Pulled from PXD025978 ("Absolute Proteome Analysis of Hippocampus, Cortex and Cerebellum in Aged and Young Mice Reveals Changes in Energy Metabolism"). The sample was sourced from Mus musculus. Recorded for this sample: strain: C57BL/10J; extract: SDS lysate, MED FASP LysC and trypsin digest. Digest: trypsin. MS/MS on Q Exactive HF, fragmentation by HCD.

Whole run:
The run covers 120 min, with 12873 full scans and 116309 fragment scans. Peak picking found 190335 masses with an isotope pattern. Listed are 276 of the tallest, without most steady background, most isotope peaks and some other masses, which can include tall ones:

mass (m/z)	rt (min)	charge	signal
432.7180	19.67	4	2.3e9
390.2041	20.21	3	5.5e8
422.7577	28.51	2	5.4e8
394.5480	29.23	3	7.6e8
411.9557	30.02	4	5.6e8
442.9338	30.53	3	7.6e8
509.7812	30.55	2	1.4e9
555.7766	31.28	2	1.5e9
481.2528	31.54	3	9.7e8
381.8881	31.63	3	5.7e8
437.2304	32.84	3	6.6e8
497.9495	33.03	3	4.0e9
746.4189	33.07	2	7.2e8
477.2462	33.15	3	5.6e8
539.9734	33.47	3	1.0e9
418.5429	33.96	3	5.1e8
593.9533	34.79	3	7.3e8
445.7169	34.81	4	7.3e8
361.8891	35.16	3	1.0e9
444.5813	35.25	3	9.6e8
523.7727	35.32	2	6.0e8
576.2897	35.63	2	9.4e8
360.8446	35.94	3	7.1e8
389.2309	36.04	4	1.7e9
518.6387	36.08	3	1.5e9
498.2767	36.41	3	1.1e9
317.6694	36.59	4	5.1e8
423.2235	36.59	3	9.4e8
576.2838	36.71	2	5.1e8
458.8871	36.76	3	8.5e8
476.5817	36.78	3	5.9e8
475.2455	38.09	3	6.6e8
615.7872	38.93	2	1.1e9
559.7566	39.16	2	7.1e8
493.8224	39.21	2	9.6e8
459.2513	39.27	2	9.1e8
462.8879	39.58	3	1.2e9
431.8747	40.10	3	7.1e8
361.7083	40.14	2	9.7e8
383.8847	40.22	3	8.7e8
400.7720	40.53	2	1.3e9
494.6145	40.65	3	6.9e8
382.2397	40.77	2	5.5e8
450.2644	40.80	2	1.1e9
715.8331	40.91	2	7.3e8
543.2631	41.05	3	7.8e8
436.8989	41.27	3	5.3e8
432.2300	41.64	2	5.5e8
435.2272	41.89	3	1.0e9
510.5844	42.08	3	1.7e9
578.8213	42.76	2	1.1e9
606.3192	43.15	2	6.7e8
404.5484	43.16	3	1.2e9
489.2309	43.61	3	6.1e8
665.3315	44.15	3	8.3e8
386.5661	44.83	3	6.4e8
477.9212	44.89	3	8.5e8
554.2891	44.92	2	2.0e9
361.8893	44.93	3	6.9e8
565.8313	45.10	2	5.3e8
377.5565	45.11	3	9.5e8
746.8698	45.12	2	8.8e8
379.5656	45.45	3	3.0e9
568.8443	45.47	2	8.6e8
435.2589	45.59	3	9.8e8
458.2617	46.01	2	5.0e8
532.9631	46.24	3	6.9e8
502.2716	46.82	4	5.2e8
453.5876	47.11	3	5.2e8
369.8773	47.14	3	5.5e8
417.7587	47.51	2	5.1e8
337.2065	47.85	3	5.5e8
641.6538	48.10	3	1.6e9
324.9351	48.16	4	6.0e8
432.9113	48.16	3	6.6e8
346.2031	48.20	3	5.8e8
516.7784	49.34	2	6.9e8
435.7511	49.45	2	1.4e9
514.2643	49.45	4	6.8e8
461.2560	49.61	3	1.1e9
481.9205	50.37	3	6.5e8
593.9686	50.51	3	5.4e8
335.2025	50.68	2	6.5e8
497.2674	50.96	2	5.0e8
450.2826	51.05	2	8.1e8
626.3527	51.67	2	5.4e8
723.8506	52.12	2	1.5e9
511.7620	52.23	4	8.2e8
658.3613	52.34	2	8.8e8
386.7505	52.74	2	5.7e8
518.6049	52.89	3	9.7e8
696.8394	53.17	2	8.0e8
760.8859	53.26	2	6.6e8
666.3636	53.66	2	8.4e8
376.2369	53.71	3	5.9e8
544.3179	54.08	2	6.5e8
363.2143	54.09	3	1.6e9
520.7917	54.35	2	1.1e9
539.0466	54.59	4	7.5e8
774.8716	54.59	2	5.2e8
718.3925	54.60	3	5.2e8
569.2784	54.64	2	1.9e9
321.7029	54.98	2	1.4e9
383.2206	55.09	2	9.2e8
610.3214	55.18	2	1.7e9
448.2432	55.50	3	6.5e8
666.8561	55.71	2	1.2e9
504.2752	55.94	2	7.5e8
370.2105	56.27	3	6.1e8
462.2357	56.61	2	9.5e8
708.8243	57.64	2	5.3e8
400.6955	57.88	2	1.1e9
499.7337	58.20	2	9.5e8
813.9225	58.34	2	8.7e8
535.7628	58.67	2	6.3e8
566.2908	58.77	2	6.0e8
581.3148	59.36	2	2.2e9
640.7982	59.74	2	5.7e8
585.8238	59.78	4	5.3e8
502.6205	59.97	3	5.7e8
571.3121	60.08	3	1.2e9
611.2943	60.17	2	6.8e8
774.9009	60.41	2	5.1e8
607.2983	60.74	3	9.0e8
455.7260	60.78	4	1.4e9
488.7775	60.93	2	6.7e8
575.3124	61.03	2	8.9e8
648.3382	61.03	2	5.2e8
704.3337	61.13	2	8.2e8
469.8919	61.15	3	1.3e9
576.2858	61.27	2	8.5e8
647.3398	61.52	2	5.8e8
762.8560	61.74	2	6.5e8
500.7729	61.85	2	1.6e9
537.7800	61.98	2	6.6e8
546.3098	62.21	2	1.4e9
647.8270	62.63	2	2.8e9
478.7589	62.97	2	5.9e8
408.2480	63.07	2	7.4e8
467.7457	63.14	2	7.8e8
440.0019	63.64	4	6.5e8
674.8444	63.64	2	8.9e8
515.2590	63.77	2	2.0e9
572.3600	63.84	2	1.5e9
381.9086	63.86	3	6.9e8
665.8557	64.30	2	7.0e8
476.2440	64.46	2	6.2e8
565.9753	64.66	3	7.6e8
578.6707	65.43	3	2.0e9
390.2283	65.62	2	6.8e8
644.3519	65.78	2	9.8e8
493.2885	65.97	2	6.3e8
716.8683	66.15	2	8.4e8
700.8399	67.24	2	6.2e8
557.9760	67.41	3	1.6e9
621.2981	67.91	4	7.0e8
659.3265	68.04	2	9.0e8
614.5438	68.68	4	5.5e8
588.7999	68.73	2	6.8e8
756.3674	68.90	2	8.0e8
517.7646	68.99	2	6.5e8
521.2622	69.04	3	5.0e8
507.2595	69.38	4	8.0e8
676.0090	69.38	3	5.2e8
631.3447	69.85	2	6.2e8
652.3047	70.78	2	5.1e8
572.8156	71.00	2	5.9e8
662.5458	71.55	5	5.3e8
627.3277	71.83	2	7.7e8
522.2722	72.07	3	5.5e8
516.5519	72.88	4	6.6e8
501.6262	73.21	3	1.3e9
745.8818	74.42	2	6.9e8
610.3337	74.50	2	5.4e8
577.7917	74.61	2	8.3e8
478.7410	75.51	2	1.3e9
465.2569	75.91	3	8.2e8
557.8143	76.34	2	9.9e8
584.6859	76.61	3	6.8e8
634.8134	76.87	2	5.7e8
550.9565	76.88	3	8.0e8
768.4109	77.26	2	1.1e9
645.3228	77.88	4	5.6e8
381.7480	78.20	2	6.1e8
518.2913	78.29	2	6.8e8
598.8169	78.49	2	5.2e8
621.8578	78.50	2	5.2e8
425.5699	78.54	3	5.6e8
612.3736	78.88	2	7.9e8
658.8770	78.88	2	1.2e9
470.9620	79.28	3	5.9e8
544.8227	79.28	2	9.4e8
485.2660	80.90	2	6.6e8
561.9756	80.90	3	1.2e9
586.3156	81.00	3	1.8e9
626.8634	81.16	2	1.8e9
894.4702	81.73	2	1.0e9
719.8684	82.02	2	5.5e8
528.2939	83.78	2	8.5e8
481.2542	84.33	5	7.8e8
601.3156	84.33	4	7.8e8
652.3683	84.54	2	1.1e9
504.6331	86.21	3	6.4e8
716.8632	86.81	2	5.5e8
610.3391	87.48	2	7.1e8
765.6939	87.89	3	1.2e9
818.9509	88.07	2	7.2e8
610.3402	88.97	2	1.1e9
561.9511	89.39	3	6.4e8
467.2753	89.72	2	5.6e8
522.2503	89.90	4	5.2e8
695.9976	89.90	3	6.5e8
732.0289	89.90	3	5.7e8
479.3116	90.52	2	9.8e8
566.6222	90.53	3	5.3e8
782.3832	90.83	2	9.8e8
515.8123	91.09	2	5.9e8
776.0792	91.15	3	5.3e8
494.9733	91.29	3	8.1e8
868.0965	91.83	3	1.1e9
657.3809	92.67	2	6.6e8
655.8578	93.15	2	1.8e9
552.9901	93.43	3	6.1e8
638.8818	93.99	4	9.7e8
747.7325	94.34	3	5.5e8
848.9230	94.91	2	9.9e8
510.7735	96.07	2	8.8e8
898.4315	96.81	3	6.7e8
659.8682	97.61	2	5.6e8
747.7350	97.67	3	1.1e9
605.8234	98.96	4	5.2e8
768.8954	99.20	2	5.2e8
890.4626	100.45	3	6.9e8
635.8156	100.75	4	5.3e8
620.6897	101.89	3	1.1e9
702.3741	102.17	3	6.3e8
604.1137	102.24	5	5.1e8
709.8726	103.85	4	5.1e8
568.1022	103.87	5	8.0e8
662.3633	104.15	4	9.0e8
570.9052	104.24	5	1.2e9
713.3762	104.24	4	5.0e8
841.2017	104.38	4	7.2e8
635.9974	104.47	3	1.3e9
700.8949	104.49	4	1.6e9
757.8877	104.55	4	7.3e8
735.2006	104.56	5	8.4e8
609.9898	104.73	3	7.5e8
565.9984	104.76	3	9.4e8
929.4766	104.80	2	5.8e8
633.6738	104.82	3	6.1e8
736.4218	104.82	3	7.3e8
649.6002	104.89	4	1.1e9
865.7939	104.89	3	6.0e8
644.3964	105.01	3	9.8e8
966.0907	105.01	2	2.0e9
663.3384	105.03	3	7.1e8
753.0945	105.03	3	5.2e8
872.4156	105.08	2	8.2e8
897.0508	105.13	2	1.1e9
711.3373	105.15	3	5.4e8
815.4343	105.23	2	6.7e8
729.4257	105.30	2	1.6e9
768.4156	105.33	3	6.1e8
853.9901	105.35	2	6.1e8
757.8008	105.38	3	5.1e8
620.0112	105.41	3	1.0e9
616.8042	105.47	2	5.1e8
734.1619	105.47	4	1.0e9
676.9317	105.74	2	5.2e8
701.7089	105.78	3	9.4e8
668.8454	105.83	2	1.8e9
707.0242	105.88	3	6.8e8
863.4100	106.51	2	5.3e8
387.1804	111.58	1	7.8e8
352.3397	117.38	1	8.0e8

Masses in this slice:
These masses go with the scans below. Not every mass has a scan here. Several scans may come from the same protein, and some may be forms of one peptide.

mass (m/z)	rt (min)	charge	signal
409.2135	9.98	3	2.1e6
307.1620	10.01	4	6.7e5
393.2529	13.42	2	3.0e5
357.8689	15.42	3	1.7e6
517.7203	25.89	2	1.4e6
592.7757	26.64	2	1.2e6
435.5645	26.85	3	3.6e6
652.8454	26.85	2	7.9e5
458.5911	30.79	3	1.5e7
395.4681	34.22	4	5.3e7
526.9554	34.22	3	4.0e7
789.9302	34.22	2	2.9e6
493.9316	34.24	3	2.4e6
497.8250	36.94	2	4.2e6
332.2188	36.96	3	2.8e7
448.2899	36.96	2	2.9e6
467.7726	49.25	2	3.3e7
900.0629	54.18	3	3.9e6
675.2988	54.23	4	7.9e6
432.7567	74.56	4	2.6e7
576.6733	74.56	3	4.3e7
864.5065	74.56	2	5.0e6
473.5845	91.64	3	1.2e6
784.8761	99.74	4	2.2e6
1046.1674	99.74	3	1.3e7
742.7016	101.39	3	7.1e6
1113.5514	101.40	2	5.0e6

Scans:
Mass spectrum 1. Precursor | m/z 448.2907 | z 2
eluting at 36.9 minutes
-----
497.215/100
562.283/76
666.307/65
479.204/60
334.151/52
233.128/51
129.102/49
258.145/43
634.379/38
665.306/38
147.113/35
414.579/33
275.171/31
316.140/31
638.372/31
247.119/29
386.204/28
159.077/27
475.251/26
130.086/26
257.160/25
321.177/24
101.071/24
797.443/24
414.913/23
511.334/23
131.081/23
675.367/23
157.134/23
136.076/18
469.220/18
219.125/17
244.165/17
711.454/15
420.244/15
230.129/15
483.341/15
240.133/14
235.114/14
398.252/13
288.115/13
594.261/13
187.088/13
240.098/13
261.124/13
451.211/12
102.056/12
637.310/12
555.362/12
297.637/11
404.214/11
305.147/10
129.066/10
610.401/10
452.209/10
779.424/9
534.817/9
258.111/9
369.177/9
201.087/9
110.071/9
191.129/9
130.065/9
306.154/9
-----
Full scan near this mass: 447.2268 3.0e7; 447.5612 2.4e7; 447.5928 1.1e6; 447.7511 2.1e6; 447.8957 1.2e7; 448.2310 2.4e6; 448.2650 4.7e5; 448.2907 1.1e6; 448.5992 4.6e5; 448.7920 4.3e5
Putative peptide: AIIRTPPK
Estimated confidence: medium, 70%
Source protein: Microtubule-associated protein 2 (Map2, P20357), if the peptide is right
Assignments: {"y(1)-H2O": 129.102, "y(1)": 147.113, "y(1)-NH3": 130.086, "a(2)": 157.134, "y(2)": 244.165, "y(6)": 711.454, "b(5)": 555.362}

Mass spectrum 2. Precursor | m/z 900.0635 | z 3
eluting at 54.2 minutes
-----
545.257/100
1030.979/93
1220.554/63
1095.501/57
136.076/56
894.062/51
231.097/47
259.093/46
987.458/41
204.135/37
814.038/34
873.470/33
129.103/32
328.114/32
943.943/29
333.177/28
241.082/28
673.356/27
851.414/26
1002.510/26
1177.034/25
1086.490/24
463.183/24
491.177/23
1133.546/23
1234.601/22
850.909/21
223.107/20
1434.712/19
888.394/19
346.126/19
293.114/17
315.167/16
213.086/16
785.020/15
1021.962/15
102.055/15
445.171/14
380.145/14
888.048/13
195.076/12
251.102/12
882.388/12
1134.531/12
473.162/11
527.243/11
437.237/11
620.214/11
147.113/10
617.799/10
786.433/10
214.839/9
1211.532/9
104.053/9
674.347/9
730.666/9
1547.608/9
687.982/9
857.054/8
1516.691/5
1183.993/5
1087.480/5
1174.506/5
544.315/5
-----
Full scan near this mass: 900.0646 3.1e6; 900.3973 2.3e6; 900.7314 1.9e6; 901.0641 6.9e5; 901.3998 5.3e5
Putative peptide: EESYESSGEHESLTMESLKPDEGK
Estimated confidence: high, 99%
Source protein: Microtubule-associated protein 2 (Map2, P20357)
Assignments: {"y(5)": 545.257, "y(19)++": 1030.979, "y(22)++": 1220.554, "y(20)++": 1095.501, "immonium Y": 136.076, "prec-H2O+++": 894.062, "a(2)": 231.097, "b(2)": 259.093, "y(18)++": 987.458, "y(2)": 204.135, "y(22)+++": 814.038, "y(8)": 873.470, "y(1)-H2O": 129.103, "b(3)-H2O": 328.114, "y(17)++": 943.943, "y(3)": 333.177, "b(2)-H2O": 241.082, "y(6)": 673.356, "y(15)++ isotope": 851.414, "y(9)": 1002.510, "y(21)++": 1177.034, "y(20)-H2O++": 1086.490, "b(4)-H2O": 491.177, "y(10)": 1133.546, "y(11)": 1234.601, "y(15)++": 850.909, "int. SY-CO": 223.107, "y(13)": 1434.712, "b(3)": 346.126, "int. YE": 293.114, "y(3)-H2O": 315.167, "int. PD": 213.086, "y(21)+++": 785.020, "y(19)-H2O++": 1021.962, "a(1)": 102.055, "int. ESY": 380.145, "int. SY": 251.102, "y(5)-H2O": 527.243, "y(8)++": 437.237, "b(5)-H2O": 620.214, "y(1)": 147.113, "y(11)++": 617.799, "y(7)": 786.433, "y(22)-H2O++": 1211.532, "immonium M": 104.053, "y(12)++": 674.347, "b(14)-H2O": 1547.608, "b(21)-H2O++": 1174.506}

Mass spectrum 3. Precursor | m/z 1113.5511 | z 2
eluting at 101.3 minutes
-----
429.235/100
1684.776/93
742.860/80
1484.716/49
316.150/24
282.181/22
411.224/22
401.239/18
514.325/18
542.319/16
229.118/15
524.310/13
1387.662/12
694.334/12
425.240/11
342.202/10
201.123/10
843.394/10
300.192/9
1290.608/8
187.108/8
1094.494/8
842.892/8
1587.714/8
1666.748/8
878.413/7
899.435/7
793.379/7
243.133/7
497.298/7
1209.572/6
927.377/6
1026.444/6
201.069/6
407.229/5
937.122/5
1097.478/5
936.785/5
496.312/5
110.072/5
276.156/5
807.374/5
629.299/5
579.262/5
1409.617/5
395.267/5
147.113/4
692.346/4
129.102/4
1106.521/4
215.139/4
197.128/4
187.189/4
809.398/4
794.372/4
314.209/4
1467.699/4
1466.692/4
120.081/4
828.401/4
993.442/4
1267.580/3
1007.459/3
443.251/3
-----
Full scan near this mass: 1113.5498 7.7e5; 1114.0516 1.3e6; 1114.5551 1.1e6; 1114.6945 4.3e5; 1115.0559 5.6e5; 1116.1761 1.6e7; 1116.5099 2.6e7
Putative peptide: LSVEIPCPPPVSEADLSTDEK
Estimated confidence: high, 99%
Source protein: Microtubule-associated protein 2 (Map2, P20357)
Assignments: {"b(4)": 429.235, "y(16)": 1684.776, "y(14)++": 742.860, "y(14)": 1484.716, "int. SVE": 316.150, "b(3)-H2O": 282.181, "b(4)-H2O": 411.224, "a(4)": 401.239, "a(5)": 514.325, "b(5)": 542.319, "int. VE": 229.118, "b(5)-H2O": 524.310, "y(13)": 1387.662, "y(13)++": 694.334, "int. VEI": 342.202, "b(2)": 201.123, "y(16)++ isotope": 843.394, "b(3)": 300.192, "y(12)": 1290.608, "int. SV": 187.108, "y(10)": 1094.494, "y(16)++": 842.892, "y(15)": 1587.714, "y(8)": 878.413, "y(17)++": 899.435, "int. EI": 243.133, "int. PC": 201.069, "y(2)": 276.156, "y(7)": 807.374, "y(5)": 579.262, "y(1)": 147.113, "y(6)": 692.346, "y(1)-H2O": 129.102, "int. EI-CO": 215.139, "int. PV": 197.128, "y(15)++": 794.372, "y(14)-NH3": 1467.699, "y(14)-H2O": 1466.692, "y(9)": 1007.459}

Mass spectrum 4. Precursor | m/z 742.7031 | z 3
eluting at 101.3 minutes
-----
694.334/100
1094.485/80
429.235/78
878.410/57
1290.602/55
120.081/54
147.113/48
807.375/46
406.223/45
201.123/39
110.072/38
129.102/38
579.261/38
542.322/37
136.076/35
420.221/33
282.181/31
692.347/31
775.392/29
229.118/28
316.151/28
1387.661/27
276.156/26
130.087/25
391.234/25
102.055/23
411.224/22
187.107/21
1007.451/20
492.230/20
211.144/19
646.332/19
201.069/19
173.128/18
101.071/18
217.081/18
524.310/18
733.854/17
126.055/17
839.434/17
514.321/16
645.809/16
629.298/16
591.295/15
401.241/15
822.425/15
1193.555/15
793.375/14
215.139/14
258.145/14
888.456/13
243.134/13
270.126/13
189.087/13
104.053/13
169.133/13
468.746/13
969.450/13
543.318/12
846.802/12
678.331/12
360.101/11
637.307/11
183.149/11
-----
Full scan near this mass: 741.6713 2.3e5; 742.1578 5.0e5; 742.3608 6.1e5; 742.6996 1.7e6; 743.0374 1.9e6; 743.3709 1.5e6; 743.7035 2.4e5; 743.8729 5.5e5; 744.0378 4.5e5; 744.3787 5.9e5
The same neutral mass as scan 3, in a different charge state and at about the same time. The peaks in common include that scan's y(6), y(7), y(8), y(9), y(10), y(12), y(13) and y(13)++.
Putative peptide: LSVEIPCPPPVSEADLSTDEK
Estimated confidence: high, 99%
Source protein: Microtubule-associated protein 2 (Map2, P20357)
Assignments: {"y(13)++": 694.334, "y(10)": 1094.485, "b(4)": 429.235, "y(8)": 878.410, "y(12)": 1290.602, "y(1)": 147.113, "y(7)": 807.375, "b(2)": 201.123, "y(1)-H2O": 129.102, "y(5)": 579.261, "b(5)": 542.322, "b(3)-H2O": 282.181, "y(6)": 692.347, "int. VE": 229.118, "int. SVE": 316.151, "y(13)": 1387.661, "y(2)": 276.156, "y(1)-NH3": 130.087, "int. PPPV": 391.234, "immonium E": 102.055, "b(4)-H2O": 411.224, "int. SV": 187.107, "y(9)": 1007.451, "y(4)": 492.230, "int. IP": 211.144, "int. PC": 201.069, "a(2)": 173.128, "int. SE": 217.081, "b(5)-H2O": 524.310, "y(14)-H2O++": 733.854, "b(8)": 839.434, "a(5)": 514.321, "y(12)++": 645.809, "int. PCPPPV": 591.295, "a(4)": 401.241, "y(11)": 1193.555, "int. EI-CO": 215.139, "y(2)-H2O": 258.145, "int. EI": 243.134, "int. ST": 189.087, "int. IP-CO": 183.149}

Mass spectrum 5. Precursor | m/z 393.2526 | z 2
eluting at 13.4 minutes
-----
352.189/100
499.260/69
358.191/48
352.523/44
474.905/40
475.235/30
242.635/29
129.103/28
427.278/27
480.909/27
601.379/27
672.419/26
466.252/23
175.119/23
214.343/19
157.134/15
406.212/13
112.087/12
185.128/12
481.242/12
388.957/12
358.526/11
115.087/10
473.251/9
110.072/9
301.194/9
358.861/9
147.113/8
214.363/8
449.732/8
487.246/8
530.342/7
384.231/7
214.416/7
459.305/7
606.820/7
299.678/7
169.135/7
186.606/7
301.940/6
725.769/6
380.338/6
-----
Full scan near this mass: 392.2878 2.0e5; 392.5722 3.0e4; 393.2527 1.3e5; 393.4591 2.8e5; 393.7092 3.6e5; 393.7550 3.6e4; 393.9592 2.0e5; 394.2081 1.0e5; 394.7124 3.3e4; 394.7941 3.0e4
Putative peptide: LAAAGRVK
Estimated confidence: fairly high, 90%
Source protein: Microtubule-associated protein 2 (Map2, P20357)
Assignments: {"y(1)-H2O": 129.103, "y(6)": 601.379, "y(7)": 672.419, "a(2)": 157.134, "immonium R-NH3": 112.087, "b(2)": 185.128, "y(6)++": 301.194, "y(1)": 147.113, "y(5)": 530.342, "b(5)": 384.231, "y(4)": 459.305}

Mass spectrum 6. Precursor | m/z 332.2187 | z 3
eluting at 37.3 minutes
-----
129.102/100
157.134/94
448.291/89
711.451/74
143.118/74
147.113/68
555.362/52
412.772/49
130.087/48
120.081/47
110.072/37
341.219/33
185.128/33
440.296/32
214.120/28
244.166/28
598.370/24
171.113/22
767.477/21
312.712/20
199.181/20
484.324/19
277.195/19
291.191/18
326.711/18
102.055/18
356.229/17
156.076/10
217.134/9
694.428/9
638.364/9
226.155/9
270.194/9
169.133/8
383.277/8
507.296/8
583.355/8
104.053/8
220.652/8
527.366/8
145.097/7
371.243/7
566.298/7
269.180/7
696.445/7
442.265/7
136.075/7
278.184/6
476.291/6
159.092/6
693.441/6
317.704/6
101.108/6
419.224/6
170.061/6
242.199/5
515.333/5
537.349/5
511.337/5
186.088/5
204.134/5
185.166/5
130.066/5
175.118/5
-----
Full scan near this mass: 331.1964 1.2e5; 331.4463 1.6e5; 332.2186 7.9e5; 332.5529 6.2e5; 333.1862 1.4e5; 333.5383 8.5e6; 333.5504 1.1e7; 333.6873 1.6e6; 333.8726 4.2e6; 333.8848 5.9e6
Putative peptide: VAIIRTPPK
Estimated confidence: high, 99%
Source protein: Microtubule-associated protein 2 (Map2, P20357)
Assignments: {"y(1)-H2O": 129.102, "int. AI-CO": 157.134, "y(8)++": 448.291, "y(6)": 711.451, "a(2)": 143.118, "y(1)": 147.113, "y(7)++": 412.772, "y(1)-NH3": 130.087, "y(3)": 341.219, "int. AI": 185.128, "y(2)": 244.166, "y(5)": 598.370, "b(2)": 171.113, "int. IIRT": 484.324, "b(5)++": 277.195, "y(6)++": 356.229, "y(6)-NH3": 694.428, "y(2)-H2O": 226.155, "int. IR": 270.194, "int. IIR": 383.277, "int. IRT": 371.243, "y(4)": 442.265, "y(6)-H2O": 693.441, "immonium K": 101.108, "int. IR-CO": 242.199}

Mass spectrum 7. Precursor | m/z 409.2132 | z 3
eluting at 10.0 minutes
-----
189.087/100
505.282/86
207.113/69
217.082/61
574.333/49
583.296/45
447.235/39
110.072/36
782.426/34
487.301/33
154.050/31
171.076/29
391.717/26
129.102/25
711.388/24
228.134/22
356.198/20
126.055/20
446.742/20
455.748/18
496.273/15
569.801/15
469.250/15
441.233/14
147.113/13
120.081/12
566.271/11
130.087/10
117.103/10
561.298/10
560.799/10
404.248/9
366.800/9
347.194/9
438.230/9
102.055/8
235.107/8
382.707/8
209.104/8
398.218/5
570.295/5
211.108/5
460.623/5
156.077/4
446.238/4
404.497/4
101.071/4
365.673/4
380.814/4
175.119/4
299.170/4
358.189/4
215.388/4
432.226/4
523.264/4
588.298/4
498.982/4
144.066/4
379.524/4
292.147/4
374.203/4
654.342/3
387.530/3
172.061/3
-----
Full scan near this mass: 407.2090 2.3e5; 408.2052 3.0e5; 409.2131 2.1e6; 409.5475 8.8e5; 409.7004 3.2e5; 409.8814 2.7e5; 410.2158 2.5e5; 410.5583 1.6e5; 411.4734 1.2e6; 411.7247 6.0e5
Putative peptide: SEVQAHSPSRK
Estimated confidence: fairly high, 90%
Source protein: Microtubule-associated protein 2 (Map2, P20357)
Assignments: {"a(2)": 189.087, "y(9)++": 505.282, "b(2)": 217.082, "y(5)": 574.333, "y(8)-NH3++": 447.235, "immonium H": 110.072, "y(7)": 782.426, "y(4)": 487.301, "y(7)++": 391.717, "y(1)-H2O": 129.102, "y(6)": 711.388, "int. VQ": 228.134, "y(6)++": 356.198, "y(8)-H2O++": 446.742, "y(8)++": 455.748, "y(9)-H2O++": 496.273, "y(10)++": 569.801, "y(1)": 147.113, "y(1)-NH3": 130.087, "y(10)-H2O++ isotope": 561.298, "y(10)-H2O++": 560.799, "y(6)-H2O++": 347.194, "immonium E": 102.055, "y(7)-H2O++": 382.707, "int. AH": 209.104, "immonium Q": 101.071, "int. VQA": 299.170}

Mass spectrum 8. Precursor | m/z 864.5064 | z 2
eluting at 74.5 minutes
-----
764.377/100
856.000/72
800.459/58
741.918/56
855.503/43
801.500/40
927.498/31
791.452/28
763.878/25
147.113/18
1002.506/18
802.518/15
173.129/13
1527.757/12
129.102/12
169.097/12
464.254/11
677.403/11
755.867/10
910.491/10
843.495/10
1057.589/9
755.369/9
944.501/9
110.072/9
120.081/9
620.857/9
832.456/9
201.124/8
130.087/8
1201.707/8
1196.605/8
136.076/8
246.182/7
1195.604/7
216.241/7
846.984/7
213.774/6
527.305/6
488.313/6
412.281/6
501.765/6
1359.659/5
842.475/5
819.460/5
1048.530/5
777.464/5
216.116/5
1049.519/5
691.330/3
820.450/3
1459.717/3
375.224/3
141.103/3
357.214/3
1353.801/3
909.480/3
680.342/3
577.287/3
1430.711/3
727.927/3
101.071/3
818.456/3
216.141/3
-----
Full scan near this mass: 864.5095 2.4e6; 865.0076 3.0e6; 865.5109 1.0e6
Putative peptide: VRRDLATDLSLIEVK
Estimated confidence: high, 99%
Source protein: Microtubule-associated protein 2 (Map2, P20357)
Assignments: {"prec-NH3++": 856.000, "b(13)++": 741.918, "prec-H2O++": 855.503, "y(7)": 801.500, "b(8)": 927.498, "b(14)++": 791.452, "y(1)": 147.113, "int. LS-CO": 173.129, "y(1)-H2O": 129.102, "b(8)++": 464.254, "b(12)++": 677.403, "b(8)-NH3": 910.491, "b(11)++": 620.857, "int. LS": 201.124, "y(1)-NH3": 130.087, "y(11)": 1201.707, "y(2)": 246.182, "b(4)": 527.305, "y(4)": 488.313, "b(3)": 412.281, "y(3)": 375.224, "y(3)-H2O": 357.214, "b(12)": 1353.801, "b(8)-H2O": 909.480, "y(13)-H2O++": 727.927}

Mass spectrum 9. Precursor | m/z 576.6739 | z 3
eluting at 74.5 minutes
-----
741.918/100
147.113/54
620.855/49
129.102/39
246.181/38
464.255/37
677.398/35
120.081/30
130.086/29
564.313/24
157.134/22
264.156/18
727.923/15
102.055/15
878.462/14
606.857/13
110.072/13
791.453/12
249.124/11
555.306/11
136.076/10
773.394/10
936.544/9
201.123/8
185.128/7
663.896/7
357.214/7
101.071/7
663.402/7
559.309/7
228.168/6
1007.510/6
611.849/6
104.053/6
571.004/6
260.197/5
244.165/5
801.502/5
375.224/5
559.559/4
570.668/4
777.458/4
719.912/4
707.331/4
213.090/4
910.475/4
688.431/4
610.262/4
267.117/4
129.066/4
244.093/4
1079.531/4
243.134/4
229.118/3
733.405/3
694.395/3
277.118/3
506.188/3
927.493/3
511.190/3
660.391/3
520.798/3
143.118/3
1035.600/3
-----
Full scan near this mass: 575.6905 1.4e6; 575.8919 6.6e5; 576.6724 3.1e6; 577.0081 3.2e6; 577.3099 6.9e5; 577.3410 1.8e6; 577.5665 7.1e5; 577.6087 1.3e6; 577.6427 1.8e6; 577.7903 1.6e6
The same neutral mass as scan 8, at another charge and at about the same time. Recurring here: that scan's b(11)++, b(12)++, b(13)++, b(14)++, y(1), y(2), y(3) and y(7).
Putative peptide: VRRDLATDLSLIEVK
Estimated confidence: high, 99%
Source protein: Microtubule-associated protein 2 (Map2, P20357)
Assignments: {"b(13)++": 741.918, "y(1)": 147.113, "b(11)++": 620.855, "y(1)-H2O": 129.102, "y(2)": 246.181, "b(8)++": 464.255, "b(12)++": 677.398, "b(2)-NH3++": 120.081, "y(1)-NH3": 130.086, "b(10)++": 564.313, "int. LA-CO": 157.134, "b(4)++": 264.156, "immonium E": 102.055, "b(14)++": 791.453, "b(10)-H2O++": 555.306, "int. LS": 201.123, "int. LA": 185.128, "y(3)-H2O": 357.214, "b(11)-H2O++": 611.849, "prec-H2O+++ isotope": 571.004, "y(7)": 801.502, "y(3)": 375.224, "prec-H2O+++": 570.668, "b(8)-NH3": 910.475, "y(6)": 688.431, "int. IE": 243.134, "int. DL": 229.118, "b(13)-NH3++": 733.405, "b(6)-NH3": 694.395, "b(8)": 927.493, "b(9)++": 520.798}

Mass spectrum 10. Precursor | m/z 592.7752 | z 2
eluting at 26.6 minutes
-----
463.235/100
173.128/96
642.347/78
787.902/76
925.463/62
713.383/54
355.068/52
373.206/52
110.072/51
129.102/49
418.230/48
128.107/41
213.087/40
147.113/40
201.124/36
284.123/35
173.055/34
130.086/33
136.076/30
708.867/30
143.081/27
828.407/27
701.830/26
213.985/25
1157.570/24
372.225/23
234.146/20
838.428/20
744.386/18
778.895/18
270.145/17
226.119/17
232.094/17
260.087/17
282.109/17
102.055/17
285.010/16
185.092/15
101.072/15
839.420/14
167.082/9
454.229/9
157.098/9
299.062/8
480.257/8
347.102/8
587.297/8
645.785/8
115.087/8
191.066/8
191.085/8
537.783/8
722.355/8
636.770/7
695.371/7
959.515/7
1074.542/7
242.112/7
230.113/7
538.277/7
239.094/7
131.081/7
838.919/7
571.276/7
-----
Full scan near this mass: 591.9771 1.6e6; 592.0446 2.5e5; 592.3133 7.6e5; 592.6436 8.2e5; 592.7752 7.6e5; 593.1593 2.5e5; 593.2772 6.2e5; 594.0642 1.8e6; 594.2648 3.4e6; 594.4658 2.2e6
Putative peptide: DGSPDAPATPEK
Estimated confidence: high, 99%
Source protein: Microtubule-associated protein 2 (Map2, P20357)
Assignments: {"y(9)++": 463.235, "y(6)": 642.347, "y(9)": 925.463, "y(7)": 713.383, "y(3)": 373.206, "y(1)-H2O": 129.102, "y(1)": 147.113, "int. PDA": 284.123, "b(2)": 173.055, "y(1)-NH3": 130.086, "y(8)": 828.407, "int. PAT": 270.145, "a(3)": 232.094, "b(3)": 260.087, "immonium E": 102.055, "y(9)-H2O++": 454.229, "y(7)-H2O": 695.371, "int. GSP": 242.112}

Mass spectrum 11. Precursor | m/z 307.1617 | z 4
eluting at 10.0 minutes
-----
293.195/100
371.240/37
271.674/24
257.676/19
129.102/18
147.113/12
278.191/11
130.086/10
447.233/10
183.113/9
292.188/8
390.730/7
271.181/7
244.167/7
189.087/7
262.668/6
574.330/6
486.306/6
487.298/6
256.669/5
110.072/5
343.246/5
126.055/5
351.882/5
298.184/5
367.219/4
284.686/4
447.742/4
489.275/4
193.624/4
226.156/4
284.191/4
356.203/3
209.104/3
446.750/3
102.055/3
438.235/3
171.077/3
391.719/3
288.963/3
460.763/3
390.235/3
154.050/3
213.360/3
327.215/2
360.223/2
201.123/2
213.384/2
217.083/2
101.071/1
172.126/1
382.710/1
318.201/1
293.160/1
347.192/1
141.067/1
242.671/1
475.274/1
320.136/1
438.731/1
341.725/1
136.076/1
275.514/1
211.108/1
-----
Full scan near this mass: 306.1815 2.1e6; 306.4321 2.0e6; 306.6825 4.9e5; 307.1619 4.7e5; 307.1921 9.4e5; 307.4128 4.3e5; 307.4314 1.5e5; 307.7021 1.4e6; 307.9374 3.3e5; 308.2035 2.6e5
Same neutral mass as scan 7, at another charge and at about the same time. The peaks in common include scan 7's b(2), y(1), y(4), y(5), y(6)++ and y(7)++.
Putative peptide: SEVQAHSPSRK
Estimated confidence: fairly high, 90%
Source protein: Microtubule-associated protein 2 (Map2, P20357)
Assignments: {"y(1)-H2O": 129.102, "y(1)": 147.113, "y(1)-NH3": 130.086, "y(8)-NH3++": 447.233, "a(2)": 189.087, "y(5)": 574.330, "y(4)": 487.298, "immonium H": 110.072, "y(6)++": 356.203, "y(8)-H2O++": 446.750, "immonium E": 102.055, "y(7)++": 391.719, "b(2)": 217.083, "immonium Q": 101.071, "y(7)-H2O++": 382.710, "y(6)-H2O++": 347.192}

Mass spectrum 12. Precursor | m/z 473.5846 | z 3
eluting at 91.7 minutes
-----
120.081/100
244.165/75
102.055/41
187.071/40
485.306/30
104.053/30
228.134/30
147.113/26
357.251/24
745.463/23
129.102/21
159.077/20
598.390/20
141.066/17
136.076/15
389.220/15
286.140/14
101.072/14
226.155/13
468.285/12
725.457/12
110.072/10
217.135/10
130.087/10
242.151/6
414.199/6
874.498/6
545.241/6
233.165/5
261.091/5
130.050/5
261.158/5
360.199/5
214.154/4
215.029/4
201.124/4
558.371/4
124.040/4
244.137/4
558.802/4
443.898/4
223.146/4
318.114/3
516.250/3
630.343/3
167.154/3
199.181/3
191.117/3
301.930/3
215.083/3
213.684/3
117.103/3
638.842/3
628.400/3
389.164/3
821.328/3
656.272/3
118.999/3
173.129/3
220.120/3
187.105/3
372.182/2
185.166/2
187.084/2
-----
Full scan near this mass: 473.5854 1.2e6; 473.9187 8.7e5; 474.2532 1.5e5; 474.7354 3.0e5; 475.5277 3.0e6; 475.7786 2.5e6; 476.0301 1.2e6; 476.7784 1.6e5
Putative peptide: GEVQMEFIQLPK
Estimated confidence: high, 99%
Source protein: Microtubule-associated protein 2 (Map2, P20357)
Assignments: {"immonium F": 120.081, "y(2)": 244.165, "immonium E": 102.055, "b(2)": 187.071, "y(4)": 485.306, "immonium M": 104.053, "int. VQ": 228.134, "y(1)": 147.113, "y(3)": 357.251, "y(6)": 745.463, "y(1)-H2O": 129.102, "a(2)": 159.077, "y(5)": 598.390, "int. FIQ": 389.220, "b(3)": 286.140, "immonium Q": 101.072, "y(2)-H2O": 226.155, "y(4)-NH3": 468.285, "y(1)-NH3": 130.087, "int. IQ": 242.151, "b(4)": 414.199, "y(7)": 874.498, "b(5)": 545.241, "int. FI-CO": 233.165, "int. ME": 261.091, "int. FI": 261.158, "int. IQ-CO": 214.154, "y(9)-NH3++": 558.802, "b(6)-H2O": 656.272}

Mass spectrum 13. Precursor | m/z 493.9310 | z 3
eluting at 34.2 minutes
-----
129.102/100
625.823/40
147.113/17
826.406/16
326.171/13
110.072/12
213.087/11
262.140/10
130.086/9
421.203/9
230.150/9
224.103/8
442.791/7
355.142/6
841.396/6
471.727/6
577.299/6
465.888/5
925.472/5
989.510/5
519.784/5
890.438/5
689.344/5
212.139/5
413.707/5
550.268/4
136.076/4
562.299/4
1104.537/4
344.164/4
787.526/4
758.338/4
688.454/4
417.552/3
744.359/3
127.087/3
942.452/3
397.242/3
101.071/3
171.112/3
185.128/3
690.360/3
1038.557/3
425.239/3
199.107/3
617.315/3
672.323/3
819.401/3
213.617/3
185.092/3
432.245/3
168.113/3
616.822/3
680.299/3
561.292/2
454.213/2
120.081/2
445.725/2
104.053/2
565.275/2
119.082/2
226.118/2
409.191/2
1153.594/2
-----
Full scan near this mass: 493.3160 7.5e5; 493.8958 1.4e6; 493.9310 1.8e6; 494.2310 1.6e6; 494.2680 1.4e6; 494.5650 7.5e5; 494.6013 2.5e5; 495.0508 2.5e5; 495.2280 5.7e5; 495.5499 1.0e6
Putative peptide: TKPDLVHQEAVDK
Estimated confidence: high, 99%
Source protein: Microtubule-associated protein 2 (Map2, P20357)
Assignments: {"y(1)-H2O": 129.102, "y(11)++": 625.823, "y(1)": 147.113, "y(7)": 826.406, "int. PDL": 326.171, "immonium H": 110.072, "y(2)": 262.140, "y(1)-NH3": 130.086, "b(2)": 230.150, "y(10)++": 577.299, "y(8)": 925.472, "y(9)++": 519.784, "y(6)": 689.344, "b(2)-H2O": 212.139, "y(7)++": 413.707, "int. PDLVH": 562.299, "y(11)+++": 417.552, "immonium Q": 101.071, "int. PDLVHQ": 690.360, "y(9)": 1038.557, "int. PDLV": 425.239, "y(11)-NH3++": 617.315, "y(6)-NH3": 672.323, "y(4)": 432.245, "y(11)-H2O++": 616.822, "y(5)": 561.292, "y(10)": 1153.594}

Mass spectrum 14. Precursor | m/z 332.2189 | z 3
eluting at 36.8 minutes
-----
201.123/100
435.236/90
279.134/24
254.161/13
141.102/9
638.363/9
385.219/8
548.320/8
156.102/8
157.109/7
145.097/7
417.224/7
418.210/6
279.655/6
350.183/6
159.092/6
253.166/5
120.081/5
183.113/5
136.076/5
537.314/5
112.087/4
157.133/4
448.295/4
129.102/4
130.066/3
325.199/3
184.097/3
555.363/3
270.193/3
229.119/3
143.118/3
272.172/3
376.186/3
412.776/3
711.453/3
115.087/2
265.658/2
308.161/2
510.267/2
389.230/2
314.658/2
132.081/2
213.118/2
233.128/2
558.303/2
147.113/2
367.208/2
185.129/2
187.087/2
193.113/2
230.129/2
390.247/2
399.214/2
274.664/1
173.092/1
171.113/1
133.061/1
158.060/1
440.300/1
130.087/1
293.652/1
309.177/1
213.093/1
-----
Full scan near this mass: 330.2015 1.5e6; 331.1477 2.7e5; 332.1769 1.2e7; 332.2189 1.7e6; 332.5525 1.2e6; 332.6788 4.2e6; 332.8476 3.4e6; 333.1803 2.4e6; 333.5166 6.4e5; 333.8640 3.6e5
The same precursor as scan 6. Recurring here: scan 6's b(2), y(1), y(6), y(7)++ and y(8)++.
Putative peptide: VAIIRTPPK
Estimated confidence: fairly high, 90%
Source protein: Microtubule-associated protein 2 (Map2, P20357)
Assignments: {"immonium R-NH3": 112.087, "y(8)++": 448.295, "y(1)-H2O": 129.102, "a(2)": 143.118, "y(7)++": 412.776, "y(6)": 711.453, "y(1)": 147.113, "b(2)": 171.113, "y(1)-NH3": 130.087}

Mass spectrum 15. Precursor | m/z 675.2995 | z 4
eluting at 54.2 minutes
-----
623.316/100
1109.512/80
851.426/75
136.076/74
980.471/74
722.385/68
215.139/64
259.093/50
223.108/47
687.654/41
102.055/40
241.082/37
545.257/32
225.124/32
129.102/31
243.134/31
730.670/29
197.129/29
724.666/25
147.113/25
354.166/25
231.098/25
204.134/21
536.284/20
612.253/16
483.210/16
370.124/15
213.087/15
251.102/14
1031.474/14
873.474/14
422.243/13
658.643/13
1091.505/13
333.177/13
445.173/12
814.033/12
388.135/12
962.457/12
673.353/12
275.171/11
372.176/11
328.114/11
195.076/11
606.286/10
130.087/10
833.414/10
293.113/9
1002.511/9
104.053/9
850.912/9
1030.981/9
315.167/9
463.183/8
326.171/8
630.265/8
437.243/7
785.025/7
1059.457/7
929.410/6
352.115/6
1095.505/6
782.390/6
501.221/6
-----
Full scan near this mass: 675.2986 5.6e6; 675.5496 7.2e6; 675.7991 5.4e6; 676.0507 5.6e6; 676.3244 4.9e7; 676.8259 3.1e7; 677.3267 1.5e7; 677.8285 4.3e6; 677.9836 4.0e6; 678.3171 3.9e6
The same neutral mass as scan 2, at another charge and at about the same time. The peaks in common include that scan's y(8), y(8)++, y(9), y(15)++, y(19)++, y(20)++, y(21)+++ and y(22)+++.
Putative peptide: EESYESSGEHESLTMESLKPDEGK
Estimated confidence: high, 99%
Source protein: Microtubule-associated protein 2 (Map2, P20357)
Assignments: {"immonium Y": 136.076, "b(2)": 259.093, "y(19)+++": 687.654, "a(1)": 102.055, "b(2)-H2O": 241.082, "y(5)": 545.257, "y(6)+++": 225.124, "y(1)-H2O": 129.102, "y(20)+++": 730.670, "y(1)": 147.113, "a(2)": 231.098, "y(2)": 204.134, "y(19)++ isotope": 1031.474, "y(8)": 873.474, "y(18)+++": 658.643, "y(3)": 333.177, "y(22)+++": 814.033, "y(6)": 673.353, "b(3)-H2O": 328.114, "y(1)-NH3": 130.087, "y(9)": 1002.511, "immonium M": 104.053, "y(15)++": 850.912, "y(19)++": 1030.981, "y(3)-H2O": 315.167, "y(8)++": 437.243, "y(21)+++": 785.025, "y(20)++": 1095.505, "y(14)++": 782.390}

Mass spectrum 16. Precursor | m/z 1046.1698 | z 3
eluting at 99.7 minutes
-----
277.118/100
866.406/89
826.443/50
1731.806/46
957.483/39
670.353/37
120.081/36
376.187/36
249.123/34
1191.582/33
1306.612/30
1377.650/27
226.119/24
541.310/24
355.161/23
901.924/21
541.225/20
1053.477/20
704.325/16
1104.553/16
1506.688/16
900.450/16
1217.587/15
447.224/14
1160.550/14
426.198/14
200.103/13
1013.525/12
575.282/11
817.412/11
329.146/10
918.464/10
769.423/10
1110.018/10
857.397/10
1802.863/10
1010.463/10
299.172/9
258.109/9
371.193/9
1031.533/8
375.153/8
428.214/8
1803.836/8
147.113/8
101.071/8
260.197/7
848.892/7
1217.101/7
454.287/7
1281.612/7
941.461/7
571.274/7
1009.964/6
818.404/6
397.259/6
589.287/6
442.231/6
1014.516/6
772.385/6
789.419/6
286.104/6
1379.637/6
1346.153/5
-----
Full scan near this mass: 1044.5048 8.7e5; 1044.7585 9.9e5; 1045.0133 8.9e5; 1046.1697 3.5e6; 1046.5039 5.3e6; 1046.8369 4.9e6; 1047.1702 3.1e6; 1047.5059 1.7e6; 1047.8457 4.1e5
Putative peptide: FEVAQELTLSSEAPQEADSFMGVESGHIK
Estimated confidence: high, 99%
Source protein: Microtubule-associated protein 2 (Map2, P20357)
Assignments: {"b(2)": 277.118, "y(16)++": 866.406, "y(8)": 826.443, "y(16)": 1731.806, "y(9)": 957.483, "y(6)": 670.353, "immonium F": 120.081, "b(3)": 376.187, "a(2)": 249.123, "y(11)": 1191.582, "y(12)": 1306.612, "y(13)": 1377.650, "int. PQ": 226.119, "y(5)": 541.310, "int. PQE": 355.161, "y(17)++": 901.924, "int. PQEAD": 541.225, "y(20)++": 1053.477, "b(6)": 704.325, "y(10)": 1104.553, "y(14)": 1506.688, "b(8)-H2O": 900.450, "b(4)": 447.224, "y(22)++": 1160.550, "int. EAPQ": 426.198, "int. AQ": 200.103, "b(9)-H2O": 1013.525, "b(5)": 575.282, "b(7)": 817.412, "int. AQE": 329.146, "b(8)": 918.464, "y(7)": 769.423, "y(21)++": 1110.018, "y(16)-H2O++": 857.397, "y(19)++ isotope": 1010.463, "int. VAQ": 299.172, "int. QE": 258.109, "int. QEL": 371.193, "b(9)": 1031.533, "int. SSEA": 375.153, "int. EVAQ": 428.214, "y(1)": 147.113, "immonium Q": 101.071, "y(2)": 260.197, "y(24)++": 1281.612, "y(19)++": 1009.964, "y(3)": 397.259, "int. AQEL": 442.231, "b(9)-NH3": 1014.516, "a(7)": 789.419}

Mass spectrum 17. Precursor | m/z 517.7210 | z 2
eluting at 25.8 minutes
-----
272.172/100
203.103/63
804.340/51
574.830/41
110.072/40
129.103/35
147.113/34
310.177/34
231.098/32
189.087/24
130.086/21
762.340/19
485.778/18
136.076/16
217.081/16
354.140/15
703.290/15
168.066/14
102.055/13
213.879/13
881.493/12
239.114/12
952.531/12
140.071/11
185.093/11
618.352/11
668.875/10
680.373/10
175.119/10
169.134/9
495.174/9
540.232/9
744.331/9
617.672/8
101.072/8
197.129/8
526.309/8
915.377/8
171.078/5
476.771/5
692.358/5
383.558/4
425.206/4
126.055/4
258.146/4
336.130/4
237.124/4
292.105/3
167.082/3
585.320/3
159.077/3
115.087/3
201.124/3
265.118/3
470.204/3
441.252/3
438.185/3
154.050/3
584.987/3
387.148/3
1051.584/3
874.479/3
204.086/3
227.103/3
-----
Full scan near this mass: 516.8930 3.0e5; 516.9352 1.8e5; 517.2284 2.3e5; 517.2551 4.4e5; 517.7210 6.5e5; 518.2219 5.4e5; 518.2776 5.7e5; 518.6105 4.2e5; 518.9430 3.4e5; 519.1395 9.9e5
Putative peptide: TETYDDYK
Estimated confidence: high, 99%
Source protein: Microtubule-associated protein 2 (Map2, P20357)
Assignments: {"a(2)": 203.103, "y(6)": 804.340, "y(1)-H2O": 129.103, "y(1)": 147.113, "y(2)": 310.177, "b(2)": 231.098, "y(1)-NH3": 130.086, "immonium Y": 136.076, "y(5)": 703.290, "immonium E": 102.055, "int. TYDD": 495.174, "y(4)": 540.232, "y(7)-H2O": 915.377, "y(3)": 425.206}

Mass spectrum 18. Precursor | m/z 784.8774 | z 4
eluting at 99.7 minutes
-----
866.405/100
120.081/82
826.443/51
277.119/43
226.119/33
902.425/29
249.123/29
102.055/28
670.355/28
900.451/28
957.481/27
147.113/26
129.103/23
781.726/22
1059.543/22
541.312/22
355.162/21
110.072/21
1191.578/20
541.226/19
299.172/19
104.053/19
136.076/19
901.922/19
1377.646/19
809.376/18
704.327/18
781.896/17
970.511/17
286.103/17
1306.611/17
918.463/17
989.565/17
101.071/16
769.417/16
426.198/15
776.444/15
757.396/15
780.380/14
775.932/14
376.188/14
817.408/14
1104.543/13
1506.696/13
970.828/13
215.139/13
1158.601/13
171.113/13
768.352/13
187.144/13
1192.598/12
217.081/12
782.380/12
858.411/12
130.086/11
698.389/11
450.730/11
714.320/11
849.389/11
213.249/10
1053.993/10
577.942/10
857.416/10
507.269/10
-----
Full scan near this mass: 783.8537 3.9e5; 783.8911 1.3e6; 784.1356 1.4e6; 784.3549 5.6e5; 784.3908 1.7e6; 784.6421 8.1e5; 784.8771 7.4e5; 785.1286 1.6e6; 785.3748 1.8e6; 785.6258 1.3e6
Same neutral mass as scan 16, at another charge and at about the same time. Recurring here: scan 16's y(9), y(10), y(11), y(12), y(13), y(14), y(16)++ and y(17)++.
Putative peptide: FEVAQELTLSSEAPQEADSFMGVESGHIK
Estimated confidence: high, 99%
Source protein: Microtubule-associated protein 2 (Map2, P20357)
Assignments: {"y(16)++": 866.405, "immonium F": 120.081, "y(8)": 826.443, "b(2)": 277.119, "int. PQ": 226.119, "y(17)++ isotope": 902.425, "a(2)": 249.123, "immonium E": 102.055, "y(6)": 670.355, "b(8)-H2O": 900.451, "y(9)": 957.481, "y(1)": 147.113, "y(1)-H2O": 129.103, "y(5)": 541.312, "int. PQE": 355.162, "immonium H": 110.072, "y(11)": 1191.578, "int. PQEAD": 541.226, "int. VAQ": 299.172, "immonium M": 104.053, "y(17)++": 901.922, "y(13)": 1377.646, "y(15)-NH3++": 809.376, "b(6)": 704.327, "y(12)": 1306.611, "b(8)": 918.463, "immonium Q": 101.071, "y(7)": 769.417, "int. EAPQ": 426.198, "prec-H2O++++": 780.380, "b(3)": 376.188, "b(7)": 817.408, "y(10)": 1104.543, "y(14)": 1506.696, "int. LT": 215.139, "int. VA": 171.113, "int. LT-CO": 187.144, "int. SE": 217.081, "y(1)-NH3": 130.086, "y(16)+++": 577.942}

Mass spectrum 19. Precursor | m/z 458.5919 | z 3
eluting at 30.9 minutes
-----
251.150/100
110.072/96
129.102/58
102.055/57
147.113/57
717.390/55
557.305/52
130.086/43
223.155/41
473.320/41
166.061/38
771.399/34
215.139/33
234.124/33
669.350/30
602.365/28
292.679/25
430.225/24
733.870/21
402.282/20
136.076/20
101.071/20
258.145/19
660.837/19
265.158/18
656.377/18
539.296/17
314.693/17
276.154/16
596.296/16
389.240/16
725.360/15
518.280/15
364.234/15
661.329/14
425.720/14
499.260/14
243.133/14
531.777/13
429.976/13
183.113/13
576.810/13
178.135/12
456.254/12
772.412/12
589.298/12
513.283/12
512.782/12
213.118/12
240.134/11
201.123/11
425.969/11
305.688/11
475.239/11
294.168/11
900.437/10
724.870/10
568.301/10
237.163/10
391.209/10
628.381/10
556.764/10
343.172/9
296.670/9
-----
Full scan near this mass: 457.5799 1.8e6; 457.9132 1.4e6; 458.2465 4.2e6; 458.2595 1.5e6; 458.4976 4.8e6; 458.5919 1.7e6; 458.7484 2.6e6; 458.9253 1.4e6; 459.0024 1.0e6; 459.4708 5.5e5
Putative peptide: GERLTVDEAVRK picked at isotope +1
Estimated confidence: fairly high, 90%
Source protein: Plectin (Plec, Q9QXS1)
Assignments: {"y(1)-H2O": 129.102, "immonium E": 102.055, "y(1)": 147.113, "y(6)": 717.390, "b(5)": 557.305, "y(1)-NH3": 130.086, "y(4)": 473.320, "b(7)": 771.399, "y(5)": 602.365, "y(5)-H2O++": 292.679, "y(3)": 402.282, "b(6)": 656.377, "b(5)-H2O": 539.296, "b(4)": 456.254, "b(8)": 900.437, "y(4)++": 237.163, "a(6)": 628.381, "b(3)": 343.172}

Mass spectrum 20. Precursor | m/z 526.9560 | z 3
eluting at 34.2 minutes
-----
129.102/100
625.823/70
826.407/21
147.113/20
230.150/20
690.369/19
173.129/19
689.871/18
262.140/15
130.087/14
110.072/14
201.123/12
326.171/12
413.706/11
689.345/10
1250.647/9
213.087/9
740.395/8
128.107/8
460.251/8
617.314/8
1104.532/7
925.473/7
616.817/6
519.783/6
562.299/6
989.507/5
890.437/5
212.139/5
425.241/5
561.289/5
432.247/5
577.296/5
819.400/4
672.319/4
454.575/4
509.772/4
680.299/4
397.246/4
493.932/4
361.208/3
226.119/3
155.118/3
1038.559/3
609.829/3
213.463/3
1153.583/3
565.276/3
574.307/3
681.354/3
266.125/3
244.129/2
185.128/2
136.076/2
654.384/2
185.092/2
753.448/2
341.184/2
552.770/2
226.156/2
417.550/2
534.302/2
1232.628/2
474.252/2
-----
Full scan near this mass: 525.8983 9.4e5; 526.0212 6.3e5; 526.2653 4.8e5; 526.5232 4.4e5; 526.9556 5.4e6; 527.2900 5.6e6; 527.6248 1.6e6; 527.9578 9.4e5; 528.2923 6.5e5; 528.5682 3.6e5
Against scan 13, the neutral mass is about 99.08 Da heavier. The two peak together, so the shorter may have broken off the longer in the ion source. Recurring here: that scan's y(7)++, y(8), y(9), y(9)++, y(10), y(10)++, y(11)++ and y(11)+++.
Putative peptide: VTKPDLVHQEAVDK
Estimated confidence: high, 99%
Source protein: Microtubule-associated protein 2 (Map2, P20357)
Assignments: {"y(1)-H2O": 129.102, "y(11)++": 625.823, "y(7)": 826.407, "y(1)": 147.113, "int. TK": 230.150, "y(12)++ isotope": 690.369, "a(2)": 173.129, "y(12)++": 689.871, "y(2)": 262.140, "y(1)-NH3": 130.087, "immonium H": 110.072, "b(2)": 201.123, "int. PDL": 326.171, "y(7)++": 413.706, "y(6)": 689.345, "y(11)": 1250.647, "int. PD": 213.087, "y(13)++": 740.395, "y(12)+++": 460.251, "y(11)-NH3++": 617.314, "y(8)": 925.473, "y(11)-H2O++": 616.817, "y(9)++": 519.783, "int. PDLVH": 562.299, "int. TK-H2O": 212.139, "int. PDLV": 425.241, "y(5)": 561.289, "y(4)": 432.247, "y(10)++": 577.296, "y(6)-NH3": 672.319, "y(13)+++": 493.932, "y(3)": 361.208, "y(9)": 1038.559, "b(11)++": 609.829, "y(10)": 1153.583, "b(10)++": 574.307, "y(12)-NH3++": 681.354, "int. HQ": 266.125, "y(2)-H2O": 244.129, "b(6)": 654.384, "int. PD-CO": 185.092, "b(7)": 753.448, "int. KPD": 341.184, "int. KP": 226.156, "y(11)+++": 417.550, "y(11)-H2O": 1232.628}

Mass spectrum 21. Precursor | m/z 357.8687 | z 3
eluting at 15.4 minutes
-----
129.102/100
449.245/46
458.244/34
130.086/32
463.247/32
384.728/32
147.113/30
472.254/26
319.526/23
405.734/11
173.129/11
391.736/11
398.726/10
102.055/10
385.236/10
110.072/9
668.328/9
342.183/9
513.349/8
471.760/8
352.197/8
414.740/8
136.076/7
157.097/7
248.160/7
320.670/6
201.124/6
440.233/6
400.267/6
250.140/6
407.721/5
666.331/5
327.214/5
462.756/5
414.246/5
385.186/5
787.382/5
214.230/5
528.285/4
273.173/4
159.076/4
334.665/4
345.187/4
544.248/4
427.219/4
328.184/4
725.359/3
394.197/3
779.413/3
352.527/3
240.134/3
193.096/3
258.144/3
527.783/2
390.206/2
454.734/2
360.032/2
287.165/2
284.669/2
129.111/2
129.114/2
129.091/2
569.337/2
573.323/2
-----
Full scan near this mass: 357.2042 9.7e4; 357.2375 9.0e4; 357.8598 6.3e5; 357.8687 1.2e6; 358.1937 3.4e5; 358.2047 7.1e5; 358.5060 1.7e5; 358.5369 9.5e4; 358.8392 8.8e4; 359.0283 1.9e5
Putative peptide: DARRPSLEK
Estimated confidence: fairly high, 95%
Source protein: Microtubule-associated protein 2 (Map2, P20357)
Assignments: {"y(1)-H2O": 129.102, "y(1)-NH3": 130.086, "b(8)++": 463.247, "y(1)": 147.113, "y(8)+++": 319.526, "b(7)++": 398.726, "immonium E": 102.055, "b(6)++": 342.183, "prec-NH3+++": 352.197, "b(4)++": 250.140, "b(6)-NH3": 666.331, "a(2)": 159.076, "int. PSLE": 427.219, "b(7)-NH3": 779.413, "y(2)-H2O": 258.144, "b(7)-NH3++": 390.206, "b(8)-NH3++": 454.734, "y(5)++": 287.165, "immonium R": 129.114, "y(5)": 573.323}

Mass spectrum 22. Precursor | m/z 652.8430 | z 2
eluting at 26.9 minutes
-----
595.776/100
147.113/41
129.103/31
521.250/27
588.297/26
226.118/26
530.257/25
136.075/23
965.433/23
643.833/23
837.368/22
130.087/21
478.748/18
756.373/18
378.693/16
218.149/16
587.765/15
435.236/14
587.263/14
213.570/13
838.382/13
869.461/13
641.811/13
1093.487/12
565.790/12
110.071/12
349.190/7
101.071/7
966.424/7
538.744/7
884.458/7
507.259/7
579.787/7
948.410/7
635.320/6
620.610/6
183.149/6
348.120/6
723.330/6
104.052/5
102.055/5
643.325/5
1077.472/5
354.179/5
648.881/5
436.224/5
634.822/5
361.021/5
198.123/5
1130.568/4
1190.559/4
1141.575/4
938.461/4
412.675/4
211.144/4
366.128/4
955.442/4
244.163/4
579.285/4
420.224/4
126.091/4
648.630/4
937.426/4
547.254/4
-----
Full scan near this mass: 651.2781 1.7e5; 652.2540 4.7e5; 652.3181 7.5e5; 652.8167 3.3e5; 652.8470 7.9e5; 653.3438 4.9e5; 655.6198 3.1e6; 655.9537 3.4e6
Putative peptide: YTRPTHLSCVK
Estimated confidence: high, 98%
Source protein: Microtubule-associated protein 2 (Map2, P20357)
Assignments: {"y(1)": 147.113, "y(1)-H2O": 129.103, "b(9)-H2O++": 521.250, "b(9)++": 530.257, "immonium Y": 136.075, "prec-H2O++": 643.833, "y(1)-NH3": 130.087, "b(8)++": 478.748, "b(6)": 756.373, "b(6)++": 378.693, "b(7)++": 435.236, "b(7)": 869.461, "immonium H": 110.071, "y(3)": 349.190, "y(8)": 884.458, "b(10)++": 579.787, "y(4)": 436.224}

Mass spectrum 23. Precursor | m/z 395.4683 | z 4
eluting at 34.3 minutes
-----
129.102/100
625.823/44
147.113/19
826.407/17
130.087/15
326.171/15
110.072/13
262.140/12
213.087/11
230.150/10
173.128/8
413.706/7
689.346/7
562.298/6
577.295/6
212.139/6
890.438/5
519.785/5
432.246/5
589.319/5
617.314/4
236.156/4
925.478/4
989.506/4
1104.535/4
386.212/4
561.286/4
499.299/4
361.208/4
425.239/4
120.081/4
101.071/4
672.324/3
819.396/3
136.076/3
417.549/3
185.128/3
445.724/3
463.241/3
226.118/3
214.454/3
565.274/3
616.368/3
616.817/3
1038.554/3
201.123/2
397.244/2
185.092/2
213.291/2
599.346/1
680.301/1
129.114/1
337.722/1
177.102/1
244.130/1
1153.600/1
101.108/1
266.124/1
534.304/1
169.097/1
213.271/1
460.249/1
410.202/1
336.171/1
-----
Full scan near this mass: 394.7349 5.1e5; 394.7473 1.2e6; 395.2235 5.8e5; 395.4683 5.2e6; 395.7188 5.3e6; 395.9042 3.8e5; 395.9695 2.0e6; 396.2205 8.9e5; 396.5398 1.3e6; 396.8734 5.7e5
Same neutral mass as scan 20, in a different charge state and at about the same time. The peaks in common include that scan's y(7)++, y(8), y(9), y(9)++, y(10)++, y(11)++, y(11)+++ and y(12)+++.
Putative peptide: VTKPDLVHQEAVDK
Estimated confidence: high, 99%
Source protein: Microtubule-associated protein 2 (Map2, P20357)
Assignments: {"y(1)-H2O": 129.102, "y(11)++": 625.823, "y(1)": 147.113, "y(7)": 826.407, "y(1)-NH3": 130.087, "int. PDL": 326.171, "immonium H": 110.072, "y(2)": 262.140, "int. PD": 213.087, "int. TK": 230.150, "a(2)": 173.128, "y(7)++": 413.706, "y(6)": 689.346, "int. PDLVH": 562.298, "y(10)++": 577.295, "int. TK-H2O": 212.139, "y(9)++": 519.785, "y(4)": 432.246, "y(11)-NH3++": 617.314, "y(8)": 925.478, "y(5)": 561.286, "y(3)": 361.208, "int. PDLV": 425.239, "immonium Q": 101.071, "y(6)-NH3": 672.324, "y(11)+++": 417.549, "y(8)++": 463.241, "y(11)-H2O++": 616.817, "y(9)": 1038.554, "b(2)": 201.123, "int. PD-CO": 185.092, "y(2)-H2O": 244.130, "immonium K": 101.108, "int. HQ": 266.124, "y(12)+++": 460.249, "y(6)-H2O++": 336.171}

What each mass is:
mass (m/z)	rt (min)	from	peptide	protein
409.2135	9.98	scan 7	SEVQAHSPSRK	Map2
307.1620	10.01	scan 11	SEVQAHSPSRK	Map2
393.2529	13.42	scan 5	LAAAGRVK	Map2
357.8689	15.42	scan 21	DARRPSLEK	Map2
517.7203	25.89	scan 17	TETYDDYK	Map2
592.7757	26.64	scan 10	DGSPDAPATPEK	Map2
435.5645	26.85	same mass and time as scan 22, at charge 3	YTRPTHLSCVK	Map2
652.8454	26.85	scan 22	YTRPTHLSCVK	Map2
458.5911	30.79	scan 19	GERLTVDEAVRK picked at isotope +1	Plec
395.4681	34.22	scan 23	VTKPDLVHQEAVDK	Map2
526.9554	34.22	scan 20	VTKPDLVHQEAVDK	Map2
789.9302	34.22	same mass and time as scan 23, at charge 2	VTKPDLVHQEAVDK	Map2
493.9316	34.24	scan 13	TKPDLVHQEAVDK	Map2
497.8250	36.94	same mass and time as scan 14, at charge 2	VAIIRTPPK	Map2
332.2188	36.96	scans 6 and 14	VAIIRTPPK	Map2
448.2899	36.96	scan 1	AIIRTPPK (uncertain)	Map2, if the peptide is right
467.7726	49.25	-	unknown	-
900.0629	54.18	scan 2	EESYESSGEHESLTMESLKPDEGK	Map2
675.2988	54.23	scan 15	EESYESSGEHESLTMESLKPDEGK	Map2
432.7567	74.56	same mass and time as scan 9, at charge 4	VRRDLATDLSLIEVK	Map2
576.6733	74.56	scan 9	VRRDLATDLSLIEVK	Map2
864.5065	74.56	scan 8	VRRDLATDLSLIEVK	Map2
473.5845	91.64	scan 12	GEVQMEFIQLPK	Map2
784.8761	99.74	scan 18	FEVAQELTLSSEAPQEADSFMGVESGHIK	Map2
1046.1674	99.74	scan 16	FEVAQELTLSSEAPQEADSFMGVESGHIK	Map2
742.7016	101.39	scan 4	LSVEIPCPPPVSEADLSTDEK	Map2
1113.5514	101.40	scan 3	LSVEIPCPPPVSEADLSTDEK	Map2

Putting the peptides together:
- Scans 2, 3, 4, 5, 6, 7, 8, 9, 10, 11, 12, 13, 14, 15, 16, 17, 18, 20, 21, 22 and 23: 14 peptides of Microtubule-associated protein 2 (Map2, P20357). These scans cover residues 906-928, 1078-1106, 1120-1157, 1175-1207, 1350-1361, 1371-1378, 1421-1429, 1479-1489, 1498-1508 and 1645-1653 of its 1828 residues. Scan 1 may belong here too.